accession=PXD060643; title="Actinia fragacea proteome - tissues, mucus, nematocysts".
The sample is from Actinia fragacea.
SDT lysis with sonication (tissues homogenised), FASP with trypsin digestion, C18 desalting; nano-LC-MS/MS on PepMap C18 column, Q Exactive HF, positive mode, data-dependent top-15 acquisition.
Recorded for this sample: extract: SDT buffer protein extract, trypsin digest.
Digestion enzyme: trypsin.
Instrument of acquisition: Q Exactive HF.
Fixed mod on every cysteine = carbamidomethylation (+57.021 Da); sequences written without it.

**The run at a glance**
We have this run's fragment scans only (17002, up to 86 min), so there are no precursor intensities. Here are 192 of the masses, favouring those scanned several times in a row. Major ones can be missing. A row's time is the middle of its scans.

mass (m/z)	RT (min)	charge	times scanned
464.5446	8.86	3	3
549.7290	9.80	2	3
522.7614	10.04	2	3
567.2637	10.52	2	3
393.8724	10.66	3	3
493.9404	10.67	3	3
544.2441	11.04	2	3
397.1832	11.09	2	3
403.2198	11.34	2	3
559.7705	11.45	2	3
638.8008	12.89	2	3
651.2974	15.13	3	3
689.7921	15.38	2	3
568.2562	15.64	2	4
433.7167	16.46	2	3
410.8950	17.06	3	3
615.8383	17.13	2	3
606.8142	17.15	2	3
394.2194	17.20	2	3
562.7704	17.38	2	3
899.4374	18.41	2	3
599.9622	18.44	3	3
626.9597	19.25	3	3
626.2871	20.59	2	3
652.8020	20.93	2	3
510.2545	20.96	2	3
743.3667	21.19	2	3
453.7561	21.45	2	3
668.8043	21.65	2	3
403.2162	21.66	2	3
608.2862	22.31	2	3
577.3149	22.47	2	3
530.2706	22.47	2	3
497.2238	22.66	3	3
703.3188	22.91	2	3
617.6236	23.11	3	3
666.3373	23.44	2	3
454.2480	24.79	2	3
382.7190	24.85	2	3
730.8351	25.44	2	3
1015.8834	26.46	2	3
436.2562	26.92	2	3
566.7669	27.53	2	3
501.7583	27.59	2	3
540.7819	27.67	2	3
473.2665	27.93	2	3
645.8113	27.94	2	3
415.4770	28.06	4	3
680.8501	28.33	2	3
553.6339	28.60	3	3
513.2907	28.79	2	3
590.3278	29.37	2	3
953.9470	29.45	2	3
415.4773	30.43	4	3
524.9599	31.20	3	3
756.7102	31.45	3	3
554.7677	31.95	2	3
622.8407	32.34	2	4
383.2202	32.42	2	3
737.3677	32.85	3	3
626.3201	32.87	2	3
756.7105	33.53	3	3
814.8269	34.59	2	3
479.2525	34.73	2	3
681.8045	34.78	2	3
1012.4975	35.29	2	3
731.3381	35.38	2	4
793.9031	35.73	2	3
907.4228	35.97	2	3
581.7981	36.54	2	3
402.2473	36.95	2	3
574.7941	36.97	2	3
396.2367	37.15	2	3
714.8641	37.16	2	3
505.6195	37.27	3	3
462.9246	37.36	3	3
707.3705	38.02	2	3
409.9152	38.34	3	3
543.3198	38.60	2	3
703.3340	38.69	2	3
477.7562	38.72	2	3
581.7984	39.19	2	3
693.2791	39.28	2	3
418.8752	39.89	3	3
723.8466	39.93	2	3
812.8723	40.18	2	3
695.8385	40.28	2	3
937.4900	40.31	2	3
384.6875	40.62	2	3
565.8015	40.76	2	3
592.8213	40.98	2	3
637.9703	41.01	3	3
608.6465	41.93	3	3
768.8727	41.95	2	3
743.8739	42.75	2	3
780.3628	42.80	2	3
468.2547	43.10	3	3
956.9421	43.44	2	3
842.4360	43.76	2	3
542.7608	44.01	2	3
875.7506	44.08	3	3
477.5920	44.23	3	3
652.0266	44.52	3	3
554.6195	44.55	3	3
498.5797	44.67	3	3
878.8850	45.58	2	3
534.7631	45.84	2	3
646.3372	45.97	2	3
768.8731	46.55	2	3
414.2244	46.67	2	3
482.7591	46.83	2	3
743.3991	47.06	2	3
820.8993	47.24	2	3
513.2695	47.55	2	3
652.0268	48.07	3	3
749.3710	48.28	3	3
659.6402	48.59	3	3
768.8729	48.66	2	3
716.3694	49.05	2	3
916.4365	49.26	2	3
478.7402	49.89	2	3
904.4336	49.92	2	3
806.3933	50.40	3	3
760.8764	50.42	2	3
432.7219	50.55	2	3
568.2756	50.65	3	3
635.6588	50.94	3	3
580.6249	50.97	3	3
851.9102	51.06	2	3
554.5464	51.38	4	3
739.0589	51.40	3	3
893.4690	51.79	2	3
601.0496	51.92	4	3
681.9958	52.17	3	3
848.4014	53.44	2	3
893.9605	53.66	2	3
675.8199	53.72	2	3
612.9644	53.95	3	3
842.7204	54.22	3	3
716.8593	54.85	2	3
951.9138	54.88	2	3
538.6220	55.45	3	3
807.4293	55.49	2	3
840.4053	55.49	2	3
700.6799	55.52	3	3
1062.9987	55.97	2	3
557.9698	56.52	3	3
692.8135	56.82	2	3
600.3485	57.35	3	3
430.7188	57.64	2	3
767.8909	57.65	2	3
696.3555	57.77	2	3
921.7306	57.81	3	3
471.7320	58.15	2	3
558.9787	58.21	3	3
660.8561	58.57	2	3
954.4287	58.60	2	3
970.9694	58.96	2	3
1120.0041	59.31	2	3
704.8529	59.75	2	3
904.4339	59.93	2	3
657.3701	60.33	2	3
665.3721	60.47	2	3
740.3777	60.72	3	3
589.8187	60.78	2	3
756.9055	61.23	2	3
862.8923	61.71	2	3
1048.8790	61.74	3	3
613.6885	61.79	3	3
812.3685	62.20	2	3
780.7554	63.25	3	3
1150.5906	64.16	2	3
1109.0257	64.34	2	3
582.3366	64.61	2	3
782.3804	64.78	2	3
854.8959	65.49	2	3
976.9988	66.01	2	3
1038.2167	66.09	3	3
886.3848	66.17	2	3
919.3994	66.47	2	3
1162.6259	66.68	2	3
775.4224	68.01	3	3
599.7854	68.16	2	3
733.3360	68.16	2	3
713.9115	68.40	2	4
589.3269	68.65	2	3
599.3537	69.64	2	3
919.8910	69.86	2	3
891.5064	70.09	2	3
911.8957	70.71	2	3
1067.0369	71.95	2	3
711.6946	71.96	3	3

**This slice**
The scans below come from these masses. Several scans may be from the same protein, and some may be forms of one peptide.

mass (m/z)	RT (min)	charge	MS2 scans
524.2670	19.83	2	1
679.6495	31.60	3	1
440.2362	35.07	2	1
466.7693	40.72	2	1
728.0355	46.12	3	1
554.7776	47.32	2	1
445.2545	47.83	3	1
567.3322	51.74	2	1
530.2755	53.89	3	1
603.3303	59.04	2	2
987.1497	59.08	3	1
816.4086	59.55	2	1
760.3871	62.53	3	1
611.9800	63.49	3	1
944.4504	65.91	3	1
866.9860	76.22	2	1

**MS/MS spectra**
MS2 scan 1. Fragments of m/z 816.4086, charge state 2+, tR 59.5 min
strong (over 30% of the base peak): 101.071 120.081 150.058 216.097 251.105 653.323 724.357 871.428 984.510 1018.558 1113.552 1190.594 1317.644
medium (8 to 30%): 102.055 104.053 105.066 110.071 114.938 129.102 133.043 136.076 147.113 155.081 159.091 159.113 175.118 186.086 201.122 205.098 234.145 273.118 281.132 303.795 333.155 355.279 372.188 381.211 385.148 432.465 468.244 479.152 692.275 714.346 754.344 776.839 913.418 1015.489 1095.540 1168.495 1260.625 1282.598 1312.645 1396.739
Annotated peaks: 871.428 = y8, 724.357 = y7, 1113.552 = y10, 101.071 = imm. Q, 1317.644 = y12, 653.323 = y6, 984.510 = y9, 216.097 = internal SQ, 120.081 = imm. F, 234.145 = y2, 468.244 = y4, 1260.625 = y11, 714.346 = y13-H2O++, 1095.540 = y10-H2O, 147.113 = y1, 205.098 = internal GF, 381.211 = y3, 372.188 = b4, 333.155 = internal QGF, 129.102 = y1-H2O, 273.118 = internal SQG, 186.086 = internal QG, 102.055 = imm. E, 159.113 = a2
Best candidate: VSQGFELFAGQSFSK
P(correct): 99%
From: Aspartate aminotransferase (LOC116291719, A0A6P8HQA5, Actinia tenebrosa)

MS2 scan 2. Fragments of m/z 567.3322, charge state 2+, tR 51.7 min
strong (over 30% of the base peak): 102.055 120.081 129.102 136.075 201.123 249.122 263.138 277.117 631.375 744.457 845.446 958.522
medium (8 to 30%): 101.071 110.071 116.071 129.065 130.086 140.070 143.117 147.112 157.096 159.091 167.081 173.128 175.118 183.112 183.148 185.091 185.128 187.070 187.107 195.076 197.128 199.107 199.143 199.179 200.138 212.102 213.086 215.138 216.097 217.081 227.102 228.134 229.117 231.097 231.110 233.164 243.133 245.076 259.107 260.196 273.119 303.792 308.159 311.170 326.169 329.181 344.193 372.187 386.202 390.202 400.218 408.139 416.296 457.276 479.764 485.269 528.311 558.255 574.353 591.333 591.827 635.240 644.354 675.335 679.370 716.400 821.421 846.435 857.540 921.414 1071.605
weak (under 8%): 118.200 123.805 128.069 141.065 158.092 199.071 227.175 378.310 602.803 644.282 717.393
Annotated peaks: no ion series assigned
Best candidate: not identified

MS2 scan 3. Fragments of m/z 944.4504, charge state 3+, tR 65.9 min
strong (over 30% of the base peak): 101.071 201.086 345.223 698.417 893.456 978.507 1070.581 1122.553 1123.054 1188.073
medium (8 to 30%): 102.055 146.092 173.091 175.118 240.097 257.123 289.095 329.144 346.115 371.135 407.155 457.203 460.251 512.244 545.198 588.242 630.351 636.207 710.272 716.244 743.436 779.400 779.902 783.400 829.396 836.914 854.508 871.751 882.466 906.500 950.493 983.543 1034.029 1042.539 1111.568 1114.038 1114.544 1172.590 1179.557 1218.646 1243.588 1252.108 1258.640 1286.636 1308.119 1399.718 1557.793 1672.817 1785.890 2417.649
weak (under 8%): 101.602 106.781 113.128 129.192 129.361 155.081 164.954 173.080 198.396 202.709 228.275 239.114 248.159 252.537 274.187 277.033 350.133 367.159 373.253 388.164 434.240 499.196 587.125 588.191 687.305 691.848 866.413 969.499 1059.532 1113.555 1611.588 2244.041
Annotated peaks: 345.223 = y3, 1123.054 = y20++ isotope, 893.456 = y16++, 978.507 = y18++, 101.071 = imm. Q, 1122.553 = y20++, 201.086 = b2, 1188.073 = y21++, 836.914 = y15++, 1034.029 = y19-NH3++, 779.902 = y14++ isotope, 329.144 = b3, 257.123 = internal QQ, 630.351 = y6, 457.203 = b4, 779.400 = y14++, 1557.793 = y14, 173.091 = a2, 1243.588 = y22-NH3++, 1172.590 = y10, 1286.636 = y11, 1114.544 = y20-NH3++ isotope, 906.500 = y8, 1399.718 = y12, 1672.817 = y15, 175.118 = y1, 1042.539 = y19++, 1785.890 = y16, 743.436 = y7, 588.242 = b5, 1179.557 = y21-NH3++, 1114.038 = y20-NH3++, 346.115 = internal CQG, 102.055 = imm. E, 1252.108 = y22++, 289.095 = internal CQ, 460.251 = y4, 969.499 = y18-H2O++, 691.848 = y12-NH3++, 388.164 = internal QQM, 1113.555 = y20-H2O++
Best candidate: AEQQMCQGILDGTLNHEYLGIDGLR
P(correct): 99%
From: Aspartate aminotransferase (LOC116291719, A0A6P8HQA5, Actinia tenebrosa)

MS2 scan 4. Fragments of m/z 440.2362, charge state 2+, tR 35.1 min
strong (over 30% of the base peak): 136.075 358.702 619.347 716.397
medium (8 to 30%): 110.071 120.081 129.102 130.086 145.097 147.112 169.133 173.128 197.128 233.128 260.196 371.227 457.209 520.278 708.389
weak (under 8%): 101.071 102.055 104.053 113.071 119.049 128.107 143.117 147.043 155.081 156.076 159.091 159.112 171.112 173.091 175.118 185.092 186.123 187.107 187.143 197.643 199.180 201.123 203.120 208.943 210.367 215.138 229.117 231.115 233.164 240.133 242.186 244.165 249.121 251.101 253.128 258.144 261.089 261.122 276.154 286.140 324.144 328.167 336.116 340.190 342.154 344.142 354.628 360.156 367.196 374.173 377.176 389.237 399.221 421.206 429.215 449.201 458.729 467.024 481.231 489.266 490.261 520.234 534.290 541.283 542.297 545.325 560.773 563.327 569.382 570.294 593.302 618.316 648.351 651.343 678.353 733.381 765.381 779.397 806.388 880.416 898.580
Annotated peaks: no ion series assigned
Best candidate: none found

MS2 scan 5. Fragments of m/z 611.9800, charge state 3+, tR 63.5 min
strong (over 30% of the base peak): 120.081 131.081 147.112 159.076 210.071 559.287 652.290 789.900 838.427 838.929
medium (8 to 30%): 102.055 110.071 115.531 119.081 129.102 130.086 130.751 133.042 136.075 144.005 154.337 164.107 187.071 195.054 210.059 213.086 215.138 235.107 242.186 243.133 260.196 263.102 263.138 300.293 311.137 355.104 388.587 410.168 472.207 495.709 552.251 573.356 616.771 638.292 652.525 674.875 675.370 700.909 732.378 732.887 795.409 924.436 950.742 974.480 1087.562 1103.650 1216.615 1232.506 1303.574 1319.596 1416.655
Annotated peaks: no ion series assigned
Best candidate: unassigned

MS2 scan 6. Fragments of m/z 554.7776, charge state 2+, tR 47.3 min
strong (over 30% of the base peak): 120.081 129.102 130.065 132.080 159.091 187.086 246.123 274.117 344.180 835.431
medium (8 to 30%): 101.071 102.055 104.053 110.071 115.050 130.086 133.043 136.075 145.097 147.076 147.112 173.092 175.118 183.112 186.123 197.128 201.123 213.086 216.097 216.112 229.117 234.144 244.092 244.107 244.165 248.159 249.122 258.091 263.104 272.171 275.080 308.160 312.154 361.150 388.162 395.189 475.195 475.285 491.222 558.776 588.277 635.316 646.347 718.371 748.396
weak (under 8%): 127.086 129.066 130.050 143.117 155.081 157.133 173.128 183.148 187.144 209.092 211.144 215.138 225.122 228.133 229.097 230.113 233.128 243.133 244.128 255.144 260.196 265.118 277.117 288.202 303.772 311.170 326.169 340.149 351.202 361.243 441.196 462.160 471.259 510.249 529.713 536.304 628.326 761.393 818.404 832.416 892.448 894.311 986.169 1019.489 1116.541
Annotated peaks: 246.123 = a2, 835.431 = y7, 129.102 = y1-H2O, 274.117 = b2, 159.091 = imm. W, 147.112 = y1, 635.316 = y5, 133.043 = imm. C(cam), 748.396 = y6, 475.285 = y4, 248.159 = y2, 388.162 = internal LCN, 361.150 = b3, 130.086 = y1-NH3, 475.195 = internal SLCN, 361.243 = y3, 818.404 = y7-NH3
Best candidate: SWSLCNLTK
P(correct): 99%
From: NPC intracellular cholesterol transporter 2-like (LOC116294092, A0A6P8HY00, Actinia tenebrosa)

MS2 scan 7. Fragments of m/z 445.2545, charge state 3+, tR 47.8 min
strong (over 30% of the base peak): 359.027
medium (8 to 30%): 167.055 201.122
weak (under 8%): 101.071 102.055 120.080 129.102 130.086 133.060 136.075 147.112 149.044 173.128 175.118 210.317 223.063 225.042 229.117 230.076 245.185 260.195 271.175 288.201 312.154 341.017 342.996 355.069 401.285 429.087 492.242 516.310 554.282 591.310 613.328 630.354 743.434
Annotated peaks: 630.354 = y5, 175.118 = y1, 288.201 = y2, 591.310 = b5, 401.285 = y3, 516.310 = y4, 136.075 = imm. Y, 492.242 = b4, 613.328 = y5-NH3, 102.055 = imm. E, 743.434 = y6, 271.175 = y2-NH3
Best candidate: KAYEVLNDILR
P(correct): 99%
From: RNA-binding protein RO60 (LOC116296927, A0A6P8HZQ9, Actinia tenebrosa)

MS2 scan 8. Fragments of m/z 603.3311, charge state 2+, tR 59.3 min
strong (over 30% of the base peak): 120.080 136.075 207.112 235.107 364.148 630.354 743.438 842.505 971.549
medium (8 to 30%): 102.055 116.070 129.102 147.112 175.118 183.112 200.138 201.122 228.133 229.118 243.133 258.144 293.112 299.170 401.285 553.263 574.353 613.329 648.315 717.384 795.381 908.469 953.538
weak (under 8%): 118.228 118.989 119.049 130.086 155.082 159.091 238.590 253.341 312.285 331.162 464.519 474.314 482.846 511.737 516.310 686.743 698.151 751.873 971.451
Against scan 7, the neutral mass is about 128.09 Da lighter. Shared peaks include scan 7's y1, y3, y4, y5 and y6. Shifted by that mass: scan 7's b4 to 364.148 (b3 here).
Annotated peaks: 207.112 = a2, 136.075 = imm. Y, 743.438 = y6, 971.549 = y8, 235.107 = b2, 842.505 = y7, 630.354 = y5, 364.148 = b3, 175.118 = y1, 228.133 = internal LN, 201.122 = internal EV-CO, 200.138 = internal LN-CO, 102.055 = imm. E, 229.118 = internal EV, 401.285 = y3, 293.112 = internal YE, 613.329 = y5-NH3, 953.538 = y8-H2O, 516.310 = y4
Best candidate: AYEVLNDILR
P(correct): 99%
From: RNA-binding protein RO60 (LOC116296927, A0A6P8HZQ9, Actinia tenebrosa)

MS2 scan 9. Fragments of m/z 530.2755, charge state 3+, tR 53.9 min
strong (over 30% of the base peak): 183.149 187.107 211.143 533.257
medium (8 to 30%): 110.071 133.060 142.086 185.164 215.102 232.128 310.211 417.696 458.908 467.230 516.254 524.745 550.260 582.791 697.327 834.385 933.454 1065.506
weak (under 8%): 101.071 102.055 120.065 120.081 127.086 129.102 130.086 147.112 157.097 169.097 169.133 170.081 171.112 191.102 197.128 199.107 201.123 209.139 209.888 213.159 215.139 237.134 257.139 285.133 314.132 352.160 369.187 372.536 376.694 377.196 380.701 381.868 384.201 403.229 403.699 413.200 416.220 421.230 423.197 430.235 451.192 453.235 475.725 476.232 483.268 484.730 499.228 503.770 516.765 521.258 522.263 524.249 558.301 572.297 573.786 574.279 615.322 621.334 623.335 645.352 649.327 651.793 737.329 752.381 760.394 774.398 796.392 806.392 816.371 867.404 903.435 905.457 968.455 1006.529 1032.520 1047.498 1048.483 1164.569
Annotated peaks: 187.107 = a2, 533.257 = y9++, 110.071 = imm. H, 1065.506 = y9, 310.211 = internal VPL, 215.102 = b2, 133.060 = y1, 550.260 = internal PTDHV, 582.791 = y10++, 232.128 = y2, 697.327 = internal PTDHVF, 516.254 = y4, 524.745 = y9-NH3++, 458.908 = y12+++, 120.081 = imm. F, 369.187 = y3, 384.201 = internal HVF, 451.192 = internal PTDH, 524.249 = y9-H2O++, 752.381 = y6, 615.322 = y5, 968.455 = y8, 1048.483 = y9-NH3, 314.132 = internal PTD, 867.404 = y7, 484.730 = y8++, 499.228 = y4-NH3, 574.279 = y10-NH3++, 1164.569 = y10, 573.786 = y10-H2O++, 483.268 = internal VFHV, 413.200 = internal VPTD, 376.694 = y6++, 475.725 = y8-H2O++, 352.160 = y3-NH3, 1047.498 = y9-H2O, 521.258 = internal HVFH, 623.335 = internal PLVPTD
Best candidate: DVPLVPTDHVFHVN
P(correct): 99%
From: Aspartate aminotransferase (LOC116291719, A0A6P8HQA5, Actinia tenebrosa)

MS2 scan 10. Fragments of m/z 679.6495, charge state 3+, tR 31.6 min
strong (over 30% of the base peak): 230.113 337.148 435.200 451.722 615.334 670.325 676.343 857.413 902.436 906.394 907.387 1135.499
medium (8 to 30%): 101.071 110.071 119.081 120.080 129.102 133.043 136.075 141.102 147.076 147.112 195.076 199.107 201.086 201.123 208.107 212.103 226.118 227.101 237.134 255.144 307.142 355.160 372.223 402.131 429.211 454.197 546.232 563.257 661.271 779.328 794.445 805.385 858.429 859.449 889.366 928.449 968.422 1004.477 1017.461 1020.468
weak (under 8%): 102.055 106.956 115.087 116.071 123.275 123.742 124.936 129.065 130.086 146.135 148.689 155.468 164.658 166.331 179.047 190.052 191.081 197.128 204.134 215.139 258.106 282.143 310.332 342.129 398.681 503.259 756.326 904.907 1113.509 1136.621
Annotated peaks: 902.436 = y8, 1135.499 = b9, 907.387 = b7, 451.722 = y8++, 435.200 = y4, 230.113 = b2, 676.343 = y6, 779.328 = b6, 129.102 = y1-H2O, 227.101 = internal PE, 546.232 = y5-NH3, 101.071 = imm. Q, 147.112 = y1, 199.107 = internal PE-CO, 563.257 = y5, 805.385 = y7, 1017.461 = y9, 307.142 = y2, 1020.468 = b8, 136.075 = imm. Y, 454.197 = b7++, 133.043 = imm. C(cam), 212.103 = b2-H2O, 129.065 = internal GA, 342.129 = internal DPE, 130.086 = y1-NH3, 102.055 = imm. E
Best candidate: TQYRDDQLDPELQGACK
P(correct): 99%
From: Golgi apparatus protein 1-like isoform X1 (LOC116292546, A0A6P8HIS0, Actinia tenebrosa)

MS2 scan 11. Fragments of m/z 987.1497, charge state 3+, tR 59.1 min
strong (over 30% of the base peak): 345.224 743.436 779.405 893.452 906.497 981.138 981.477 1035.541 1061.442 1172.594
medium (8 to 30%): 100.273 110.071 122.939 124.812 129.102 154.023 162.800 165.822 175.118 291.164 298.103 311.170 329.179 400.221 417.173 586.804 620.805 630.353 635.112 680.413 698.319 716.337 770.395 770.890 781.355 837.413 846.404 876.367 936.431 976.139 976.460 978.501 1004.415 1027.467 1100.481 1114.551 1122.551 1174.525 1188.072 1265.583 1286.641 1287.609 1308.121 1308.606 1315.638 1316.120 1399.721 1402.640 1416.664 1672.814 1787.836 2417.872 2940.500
Relative to scan 3, this peptide measures about 128.10 Da heavier. Recurring here: that scan's y11, y12, y14++, y15, y16++, y18++, y20++ and y21++. Shifted by that mass: that scan's b2 to 329.179 (b3 here), b5 to 716.337 (b6 here).
Annotated peaks: 345.224 = y3, 981.477 = parent-NH3+++, 1035.541 = y9, 779.405 = y14++, 906.497 = y8, 893.452 = y16++, 1061.442 = b9, 981.138 = parent-H2O+++, 743.436 = y7, 1172.594 = y10, 1286.641 = y11, 978.501 = y18++, 1174.525 = b10, 1027.467 = b18++, 175.118 = y1, 1122.551 = y20++, 716.337 = b6, 586.804 = y10++, 1402.640 = b12, 770.890 = y14-NH3++, 1287.609 = b11, 1399.721 = y12, 329.179 = b3, 770.395 = y14-H2O++, 311.170 = b3-H2O, 630.353 = y6, 1316.120 = y23++, 1308.121 = b23++, 1787.836 = b16, 1004.415 = b8, 1188.072 = y21++, 1672.814 = y15, 110.071 = imm. H, 1100.481 = b19-NH3++, 876.367 = b7, 698.319 = b6-H2O
Best candidate: KAEQQMCQGILDGTLNHEYLGIDGLR
P(correct): 99%
From: Aspartate aminotransferase (LOC116291719, A0A6P8HQA5, Actinia tenebrosa)

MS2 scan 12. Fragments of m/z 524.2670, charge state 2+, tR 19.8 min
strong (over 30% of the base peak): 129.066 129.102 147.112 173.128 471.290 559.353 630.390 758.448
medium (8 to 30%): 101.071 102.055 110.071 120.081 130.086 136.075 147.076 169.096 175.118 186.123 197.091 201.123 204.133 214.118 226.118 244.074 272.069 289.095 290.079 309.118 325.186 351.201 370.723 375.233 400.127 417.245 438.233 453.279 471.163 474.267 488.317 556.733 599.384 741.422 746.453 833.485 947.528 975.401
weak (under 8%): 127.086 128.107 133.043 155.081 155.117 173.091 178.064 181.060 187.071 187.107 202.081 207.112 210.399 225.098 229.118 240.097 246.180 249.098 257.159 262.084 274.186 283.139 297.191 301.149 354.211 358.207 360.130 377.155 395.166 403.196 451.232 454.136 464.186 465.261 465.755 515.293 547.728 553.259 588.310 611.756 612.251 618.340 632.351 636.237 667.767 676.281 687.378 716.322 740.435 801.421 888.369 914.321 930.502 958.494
Annotated peaks: 630.390 = y6, 471.290 = y4-NH3, 758.448 = y7, 559.353 = y5, 101.071 = imm. Q, 488.317 = y4, 400.127 = b3-H2O, 375.233 = y3, 272.069 = b2-H2O, 741.422 = y7-NH3, 175.118 = y1, 471.163 = b4-H2O, 290.079 = b2, 102.055 = a1, 370.723 = y7-H2O++, 274.186 = y2, 262.084 = a2, 133.043 = imm. C(cam), 257.159 = y2-NH3, 360.130 = internal CQA, 358.207 = y3-NH3, 740.435 = y7-H2O, 451.232 = y8-NH3++
Best candidate: ECQAALTVR
P(correct): 99%
From: Golgi apparatus protein 1-like isoform X1 (LOC116292546, A0A6P8HIS0, Actinia tenebrosa)

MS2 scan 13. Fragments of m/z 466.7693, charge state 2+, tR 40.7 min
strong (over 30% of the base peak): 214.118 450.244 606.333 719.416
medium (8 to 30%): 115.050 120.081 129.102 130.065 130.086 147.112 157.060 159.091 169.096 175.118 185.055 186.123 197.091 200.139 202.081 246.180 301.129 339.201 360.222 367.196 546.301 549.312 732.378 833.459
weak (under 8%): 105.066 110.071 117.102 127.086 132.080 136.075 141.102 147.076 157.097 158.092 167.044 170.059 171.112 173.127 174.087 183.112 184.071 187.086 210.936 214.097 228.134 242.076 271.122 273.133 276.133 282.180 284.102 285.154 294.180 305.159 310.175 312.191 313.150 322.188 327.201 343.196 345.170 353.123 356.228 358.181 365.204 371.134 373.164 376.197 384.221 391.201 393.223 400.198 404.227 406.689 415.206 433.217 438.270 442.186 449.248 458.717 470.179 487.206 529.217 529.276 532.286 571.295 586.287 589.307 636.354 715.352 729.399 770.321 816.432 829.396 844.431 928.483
Annotated peaks: 606.333 = y6, 214.118 = b2, 719.416 = y7, 450.244 = y4, 833.459 = y8, 549.312 = y5, 197.091 = b2-NH3, 175.118 = y1, 186.123 = a2, 129.102 = internal GV-CO, 200.139 = internal NL-CO, 367.196 = b4-NH3, 120.081 = imm. F, 305.159 = y2-NH3, 228.134 = internal NL, 285.154 = internal NLG, 816.432 = y8-NH3, 433.217 = y4-NH3, 589.307 = y6-NH3, 327.201 = b3, 384.221 = b4, 322.188 = y2, 158.092 = y1-NH3, 171.112 = internal LG, 310.175 = b3-NH3, 157.097 = internal GV, 393.223 = y3, 532.286 = y5-NH3, 356.228 = a4, 276.133 = internal GAF, 376.197 = y3-NH3
Best candidate: VNLGVGAFR
P(correct): 99%
From: Aspartate aminotransferase (LOC116291719, A0A6P8HQA5, Actinia tenebrosa)

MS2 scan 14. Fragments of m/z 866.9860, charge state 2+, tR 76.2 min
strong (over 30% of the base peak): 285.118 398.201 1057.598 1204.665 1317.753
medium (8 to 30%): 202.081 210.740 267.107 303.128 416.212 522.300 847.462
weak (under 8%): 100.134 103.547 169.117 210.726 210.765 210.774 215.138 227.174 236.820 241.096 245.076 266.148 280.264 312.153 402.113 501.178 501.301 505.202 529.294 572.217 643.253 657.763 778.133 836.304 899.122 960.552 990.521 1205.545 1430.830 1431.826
Annotated peaks: 1057.598 = y9, 1204.665 = y10, 1317.753 = y11, 285.118 = b3-H2O, 398.201 = b4-H2O, 847.462 = y7, 522.300 = y4, 416.212 = b4, 202.081 = b2, 303.128 = b3, 529.294 = b5, 215.138 = internal TI, 1431.826 = y12 isotope, 501.301 = a5, 227.174 = internal II, 1430.830 = y12, 960.552 = y8
Best candidate: NSTIIFPLPIDFISR
P(correct): 99%
From: Mechanosensory protein 2-like (LOC116304173, A0A6P8IU55, Actinia tenebrosa)

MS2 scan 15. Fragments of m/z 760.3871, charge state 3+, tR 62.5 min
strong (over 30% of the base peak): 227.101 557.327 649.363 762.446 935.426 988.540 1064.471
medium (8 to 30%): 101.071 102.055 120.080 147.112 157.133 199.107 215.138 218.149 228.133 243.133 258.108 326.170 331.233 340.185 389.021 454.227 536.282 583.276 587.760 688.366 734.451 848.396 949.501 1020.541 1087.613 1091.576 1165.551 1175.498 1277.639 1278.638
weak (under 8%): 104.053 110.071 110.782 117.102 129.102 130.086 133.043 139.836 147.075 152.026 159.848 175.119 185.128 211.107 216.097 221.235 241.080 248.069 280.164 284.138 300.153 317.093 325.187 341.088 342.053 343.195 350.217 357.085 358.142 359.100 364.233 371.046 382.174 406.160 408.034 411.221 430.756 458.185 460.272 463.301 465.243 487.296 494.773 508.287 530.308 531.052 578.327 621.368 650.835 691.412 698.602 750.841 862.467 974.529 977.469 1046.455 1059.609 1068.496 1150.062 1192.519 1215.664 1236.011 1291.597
Annotated peaks: 762.446 = b7, 649.363 = b6, 557.327 = y5, 935.426 = y8, 988.540 = b9, 227.101 = internal PE, 1064.471 = y9, 688.366 = y6, 243.133 = internal EL, 101.071 = imm. Q, 848.396 = y7, 536.282 = b5, 1087.613 = b10, 587.760 = y10-H2O++, 258.108 = internal QE, 340.185 = internal IPE, 218.149 = y2, 331.233 = y3, 1175.498 = y10-NH3, 228.133 = internal VQ, 157.133 = a2, 215.138 = internal EL-CO, 734.451 = a7, 326.170 = internal PEV, 147.112 = y1, 454.227 = internal PEVQ, 102.055 = imm. E, 199.107 = internal PE-CO, 411.221 = internal PELA, 621.368 = a6, 465.243 = internal LDVH, 1192.519 = y10, 110.071 = imm. H, 494.773 = b9++, 1046.455 = y9-H2O, 1215.664 = b11, 133.043 = imm. C(cam), 364.233 = internal HLI, 248.069 = internal SC, 129.102 = y1-H2O, 508.287 = a5, 130.086 = y1-NH3, 300.153 = b3, 358.142 = internal MPE, 750.841 = y13-NH3++, 350.217 = internal VHL, 1059.609 = a10, 104.053 = imm. M, 1291.597 = y11, 185.128 = b2, 325.187 = b6++, 460.272 = y4, 463.301 = internal VHLI
Best candidate: ALDVHLIPEVQESCMPELAK
P(correct): 99%
From: Golgi apparatus protein 1-like isoform X1 (LOC116292546, A0A6P8HIS0, Actinia tenebrosa)

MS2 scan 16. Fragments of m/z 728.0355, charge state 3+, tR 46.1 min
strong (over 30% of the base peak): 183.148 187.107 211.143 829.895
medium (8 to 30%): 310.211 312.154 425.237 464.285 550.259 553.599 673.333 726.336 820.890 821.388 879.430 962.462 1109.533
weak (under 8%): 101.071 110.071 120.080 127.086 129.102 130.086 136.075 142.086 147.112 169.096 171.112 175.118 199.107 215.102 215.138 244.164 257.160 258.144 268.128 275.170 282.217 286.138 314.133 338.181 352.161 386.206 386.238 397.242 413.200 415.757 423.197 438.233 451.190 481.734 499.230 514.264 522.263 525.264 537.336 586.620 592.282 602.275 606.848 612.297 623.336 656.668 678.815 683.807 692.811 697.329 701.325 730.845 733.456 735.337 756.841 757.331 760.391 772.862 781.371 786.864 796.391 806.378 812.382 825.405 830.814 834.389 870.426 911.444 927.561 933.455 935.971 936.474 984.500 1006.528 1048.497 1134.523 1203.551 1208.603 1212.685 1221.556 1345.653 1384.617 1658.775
Relative to scan 9, the neutral mass is about 593.28 Da heavier. The peaks in common include scan 9's b2. Shifted by that mass: scan 9's y1 to 726.336 (y6 here), y2 to 825.405 (y7 here), y3 to 962.462 (y8 here), y4 to 1109.533 (y9 here), y5 to 1208.603 (y10 here).
Annotated peaks: 829.895 = y14++, 211.143 = internal PL, 183.148 = internal PL-CO, 187.107 = a2, 310.211 = internal VPL, 879.430 = y15++, 1109.533 = y9, 821.388 = y14-NH3++, 312.154 = b3, 550.259 = internal PTDHV, 962.462 = y8, 425.237 = b4, 673.333 = y11++, 726.336 = y6, 820.890 = y14-H2O++, 984.500 = y17++, 215.102 = b2, 147.112 = y1, 656.668 = y17+++, 825.405 = y7, 129.102 = y1-H2O, 936.474 = y16++ isotope, 451.190 = internal PTDH, 697.329 = internal PTDHVF, 781.371 = y13++, 275.170 = y2, 110.071 = imm. H, 258.144 = y2-NH3, 1208.603 = y10, 935.971 = y16++, 730.845 = y12++, 352.161 = internal DHV, 136.075 = imm. Y, 101.071 = imm. Q, 438.233 = y3, 612.297 = y5, 1345.653 = y11, 257.160 = y2-H2O, 199.107 = internal PT, 314.133 = internal PTD, 1658.775 = y14, 870.426 = y15-H2O++, 130.086 = y1-NH3, 171.112 = internal PT-CO, 525.264 = y4, 772.862 = y13-NH3++, 120.080 = imm. F, 481.734 = y8++, 499.230 = internal DHVF, 413.200 = internal VPTD, 623.336 = internal PLVPTD, 397.242 = a4
Best candidate: DVPLVPTDHVFHVNSSYQK
P(correct): 99%
From: Aspartate aminotransferase (LOC116291719, A0A6P8HQA5, Actinia tenebrosa)

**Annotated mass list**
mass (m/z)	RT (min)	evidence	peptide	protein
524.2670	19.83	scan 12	ECQAALTVR	Golgi apparatus protein 1-like isoform X1 (A0A6P8HIS0)
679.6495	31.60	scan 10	TQYRDDQLDPELQGACK	Golgi apparatus protein 1-like isoform X1 (A0A6P8HIS0)
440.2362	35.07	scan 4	not assigned	-
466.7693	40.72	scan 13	VNLGVGAFR	Aspartate aminotransferase (A0A6P8HQA5)
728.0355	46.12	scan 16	DVPLVPTDHVFHVNSSYQK	Aspartate aminotransferase (A0A6P8HQA5)
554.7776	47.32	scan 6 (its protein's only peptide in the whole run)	SWSLCNLTK	NPC intracellular cholesterol transporter 2-like (A0A6P8HY00) (rests on one peptide)
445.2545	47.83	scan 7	KAYEVLNDILR	RNA-binding protein RO60 (A0A6P8HZQ9)
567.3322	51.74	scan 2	not assigned	-
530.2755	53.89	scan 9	DVPLVPTDHVFHVN	Aspartate aminotransferase (A0A6P8HQA5)
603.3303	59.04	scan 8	AYEVLNDILR	RNA-binding protein RO60 (A0A6P8HZQ9)
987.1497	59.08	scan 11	KAEQQMCQGILDGTLNHEYLGIDGLR	Aspartate aminotransferase (A0A6P8HQA5)
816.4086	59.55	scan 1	VSQGFELFAGQSFSK	Aspartate aminotransferase (A0A6P8HQA5)
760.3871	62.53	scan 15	ALDVHLIPEVQESCMPELAK	Golgi apparatus protein 1-like isoform X1 (A0A6P8HIS0)
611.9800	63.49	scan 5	not assigned	-
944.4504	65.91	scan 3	AEQQMCQGILDGTLNHEYLGIDGLR	Aspartate aminotransferase (A0A6P8HQA5)
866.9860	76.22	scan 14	NSTIIFPLPIDFISR	Mechanosensory protein 2-like (A0A6P8IU55)

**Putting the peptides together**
- Scans 1, 3, 9, 11, 13 and 16: 6 peptides of Aspartate aminotransferase (LOC116291719, A0A6P8HQA5, Actinia tenebrosa). These scans cover residues 10-28, 35-43, 57-82 and 245-259 of its 413 residues.
- Scans 7 and 8: 2 peptides of RNA-binding protein RO60 (LOC116296927, A0A6P8HZQ9, Actinia tenebrosa). These scans cover residues 127-137 of its 556 residues.
- Scans 10, 12 and 15: 3 peptides of Golgi apparatus protein 1-like isoform X1 (LOC116292546, A0A6P8HIS0, Actinia tenebrosa). These scans cover residues 327-335, 602-621 and 901-917 of its 1141 residues.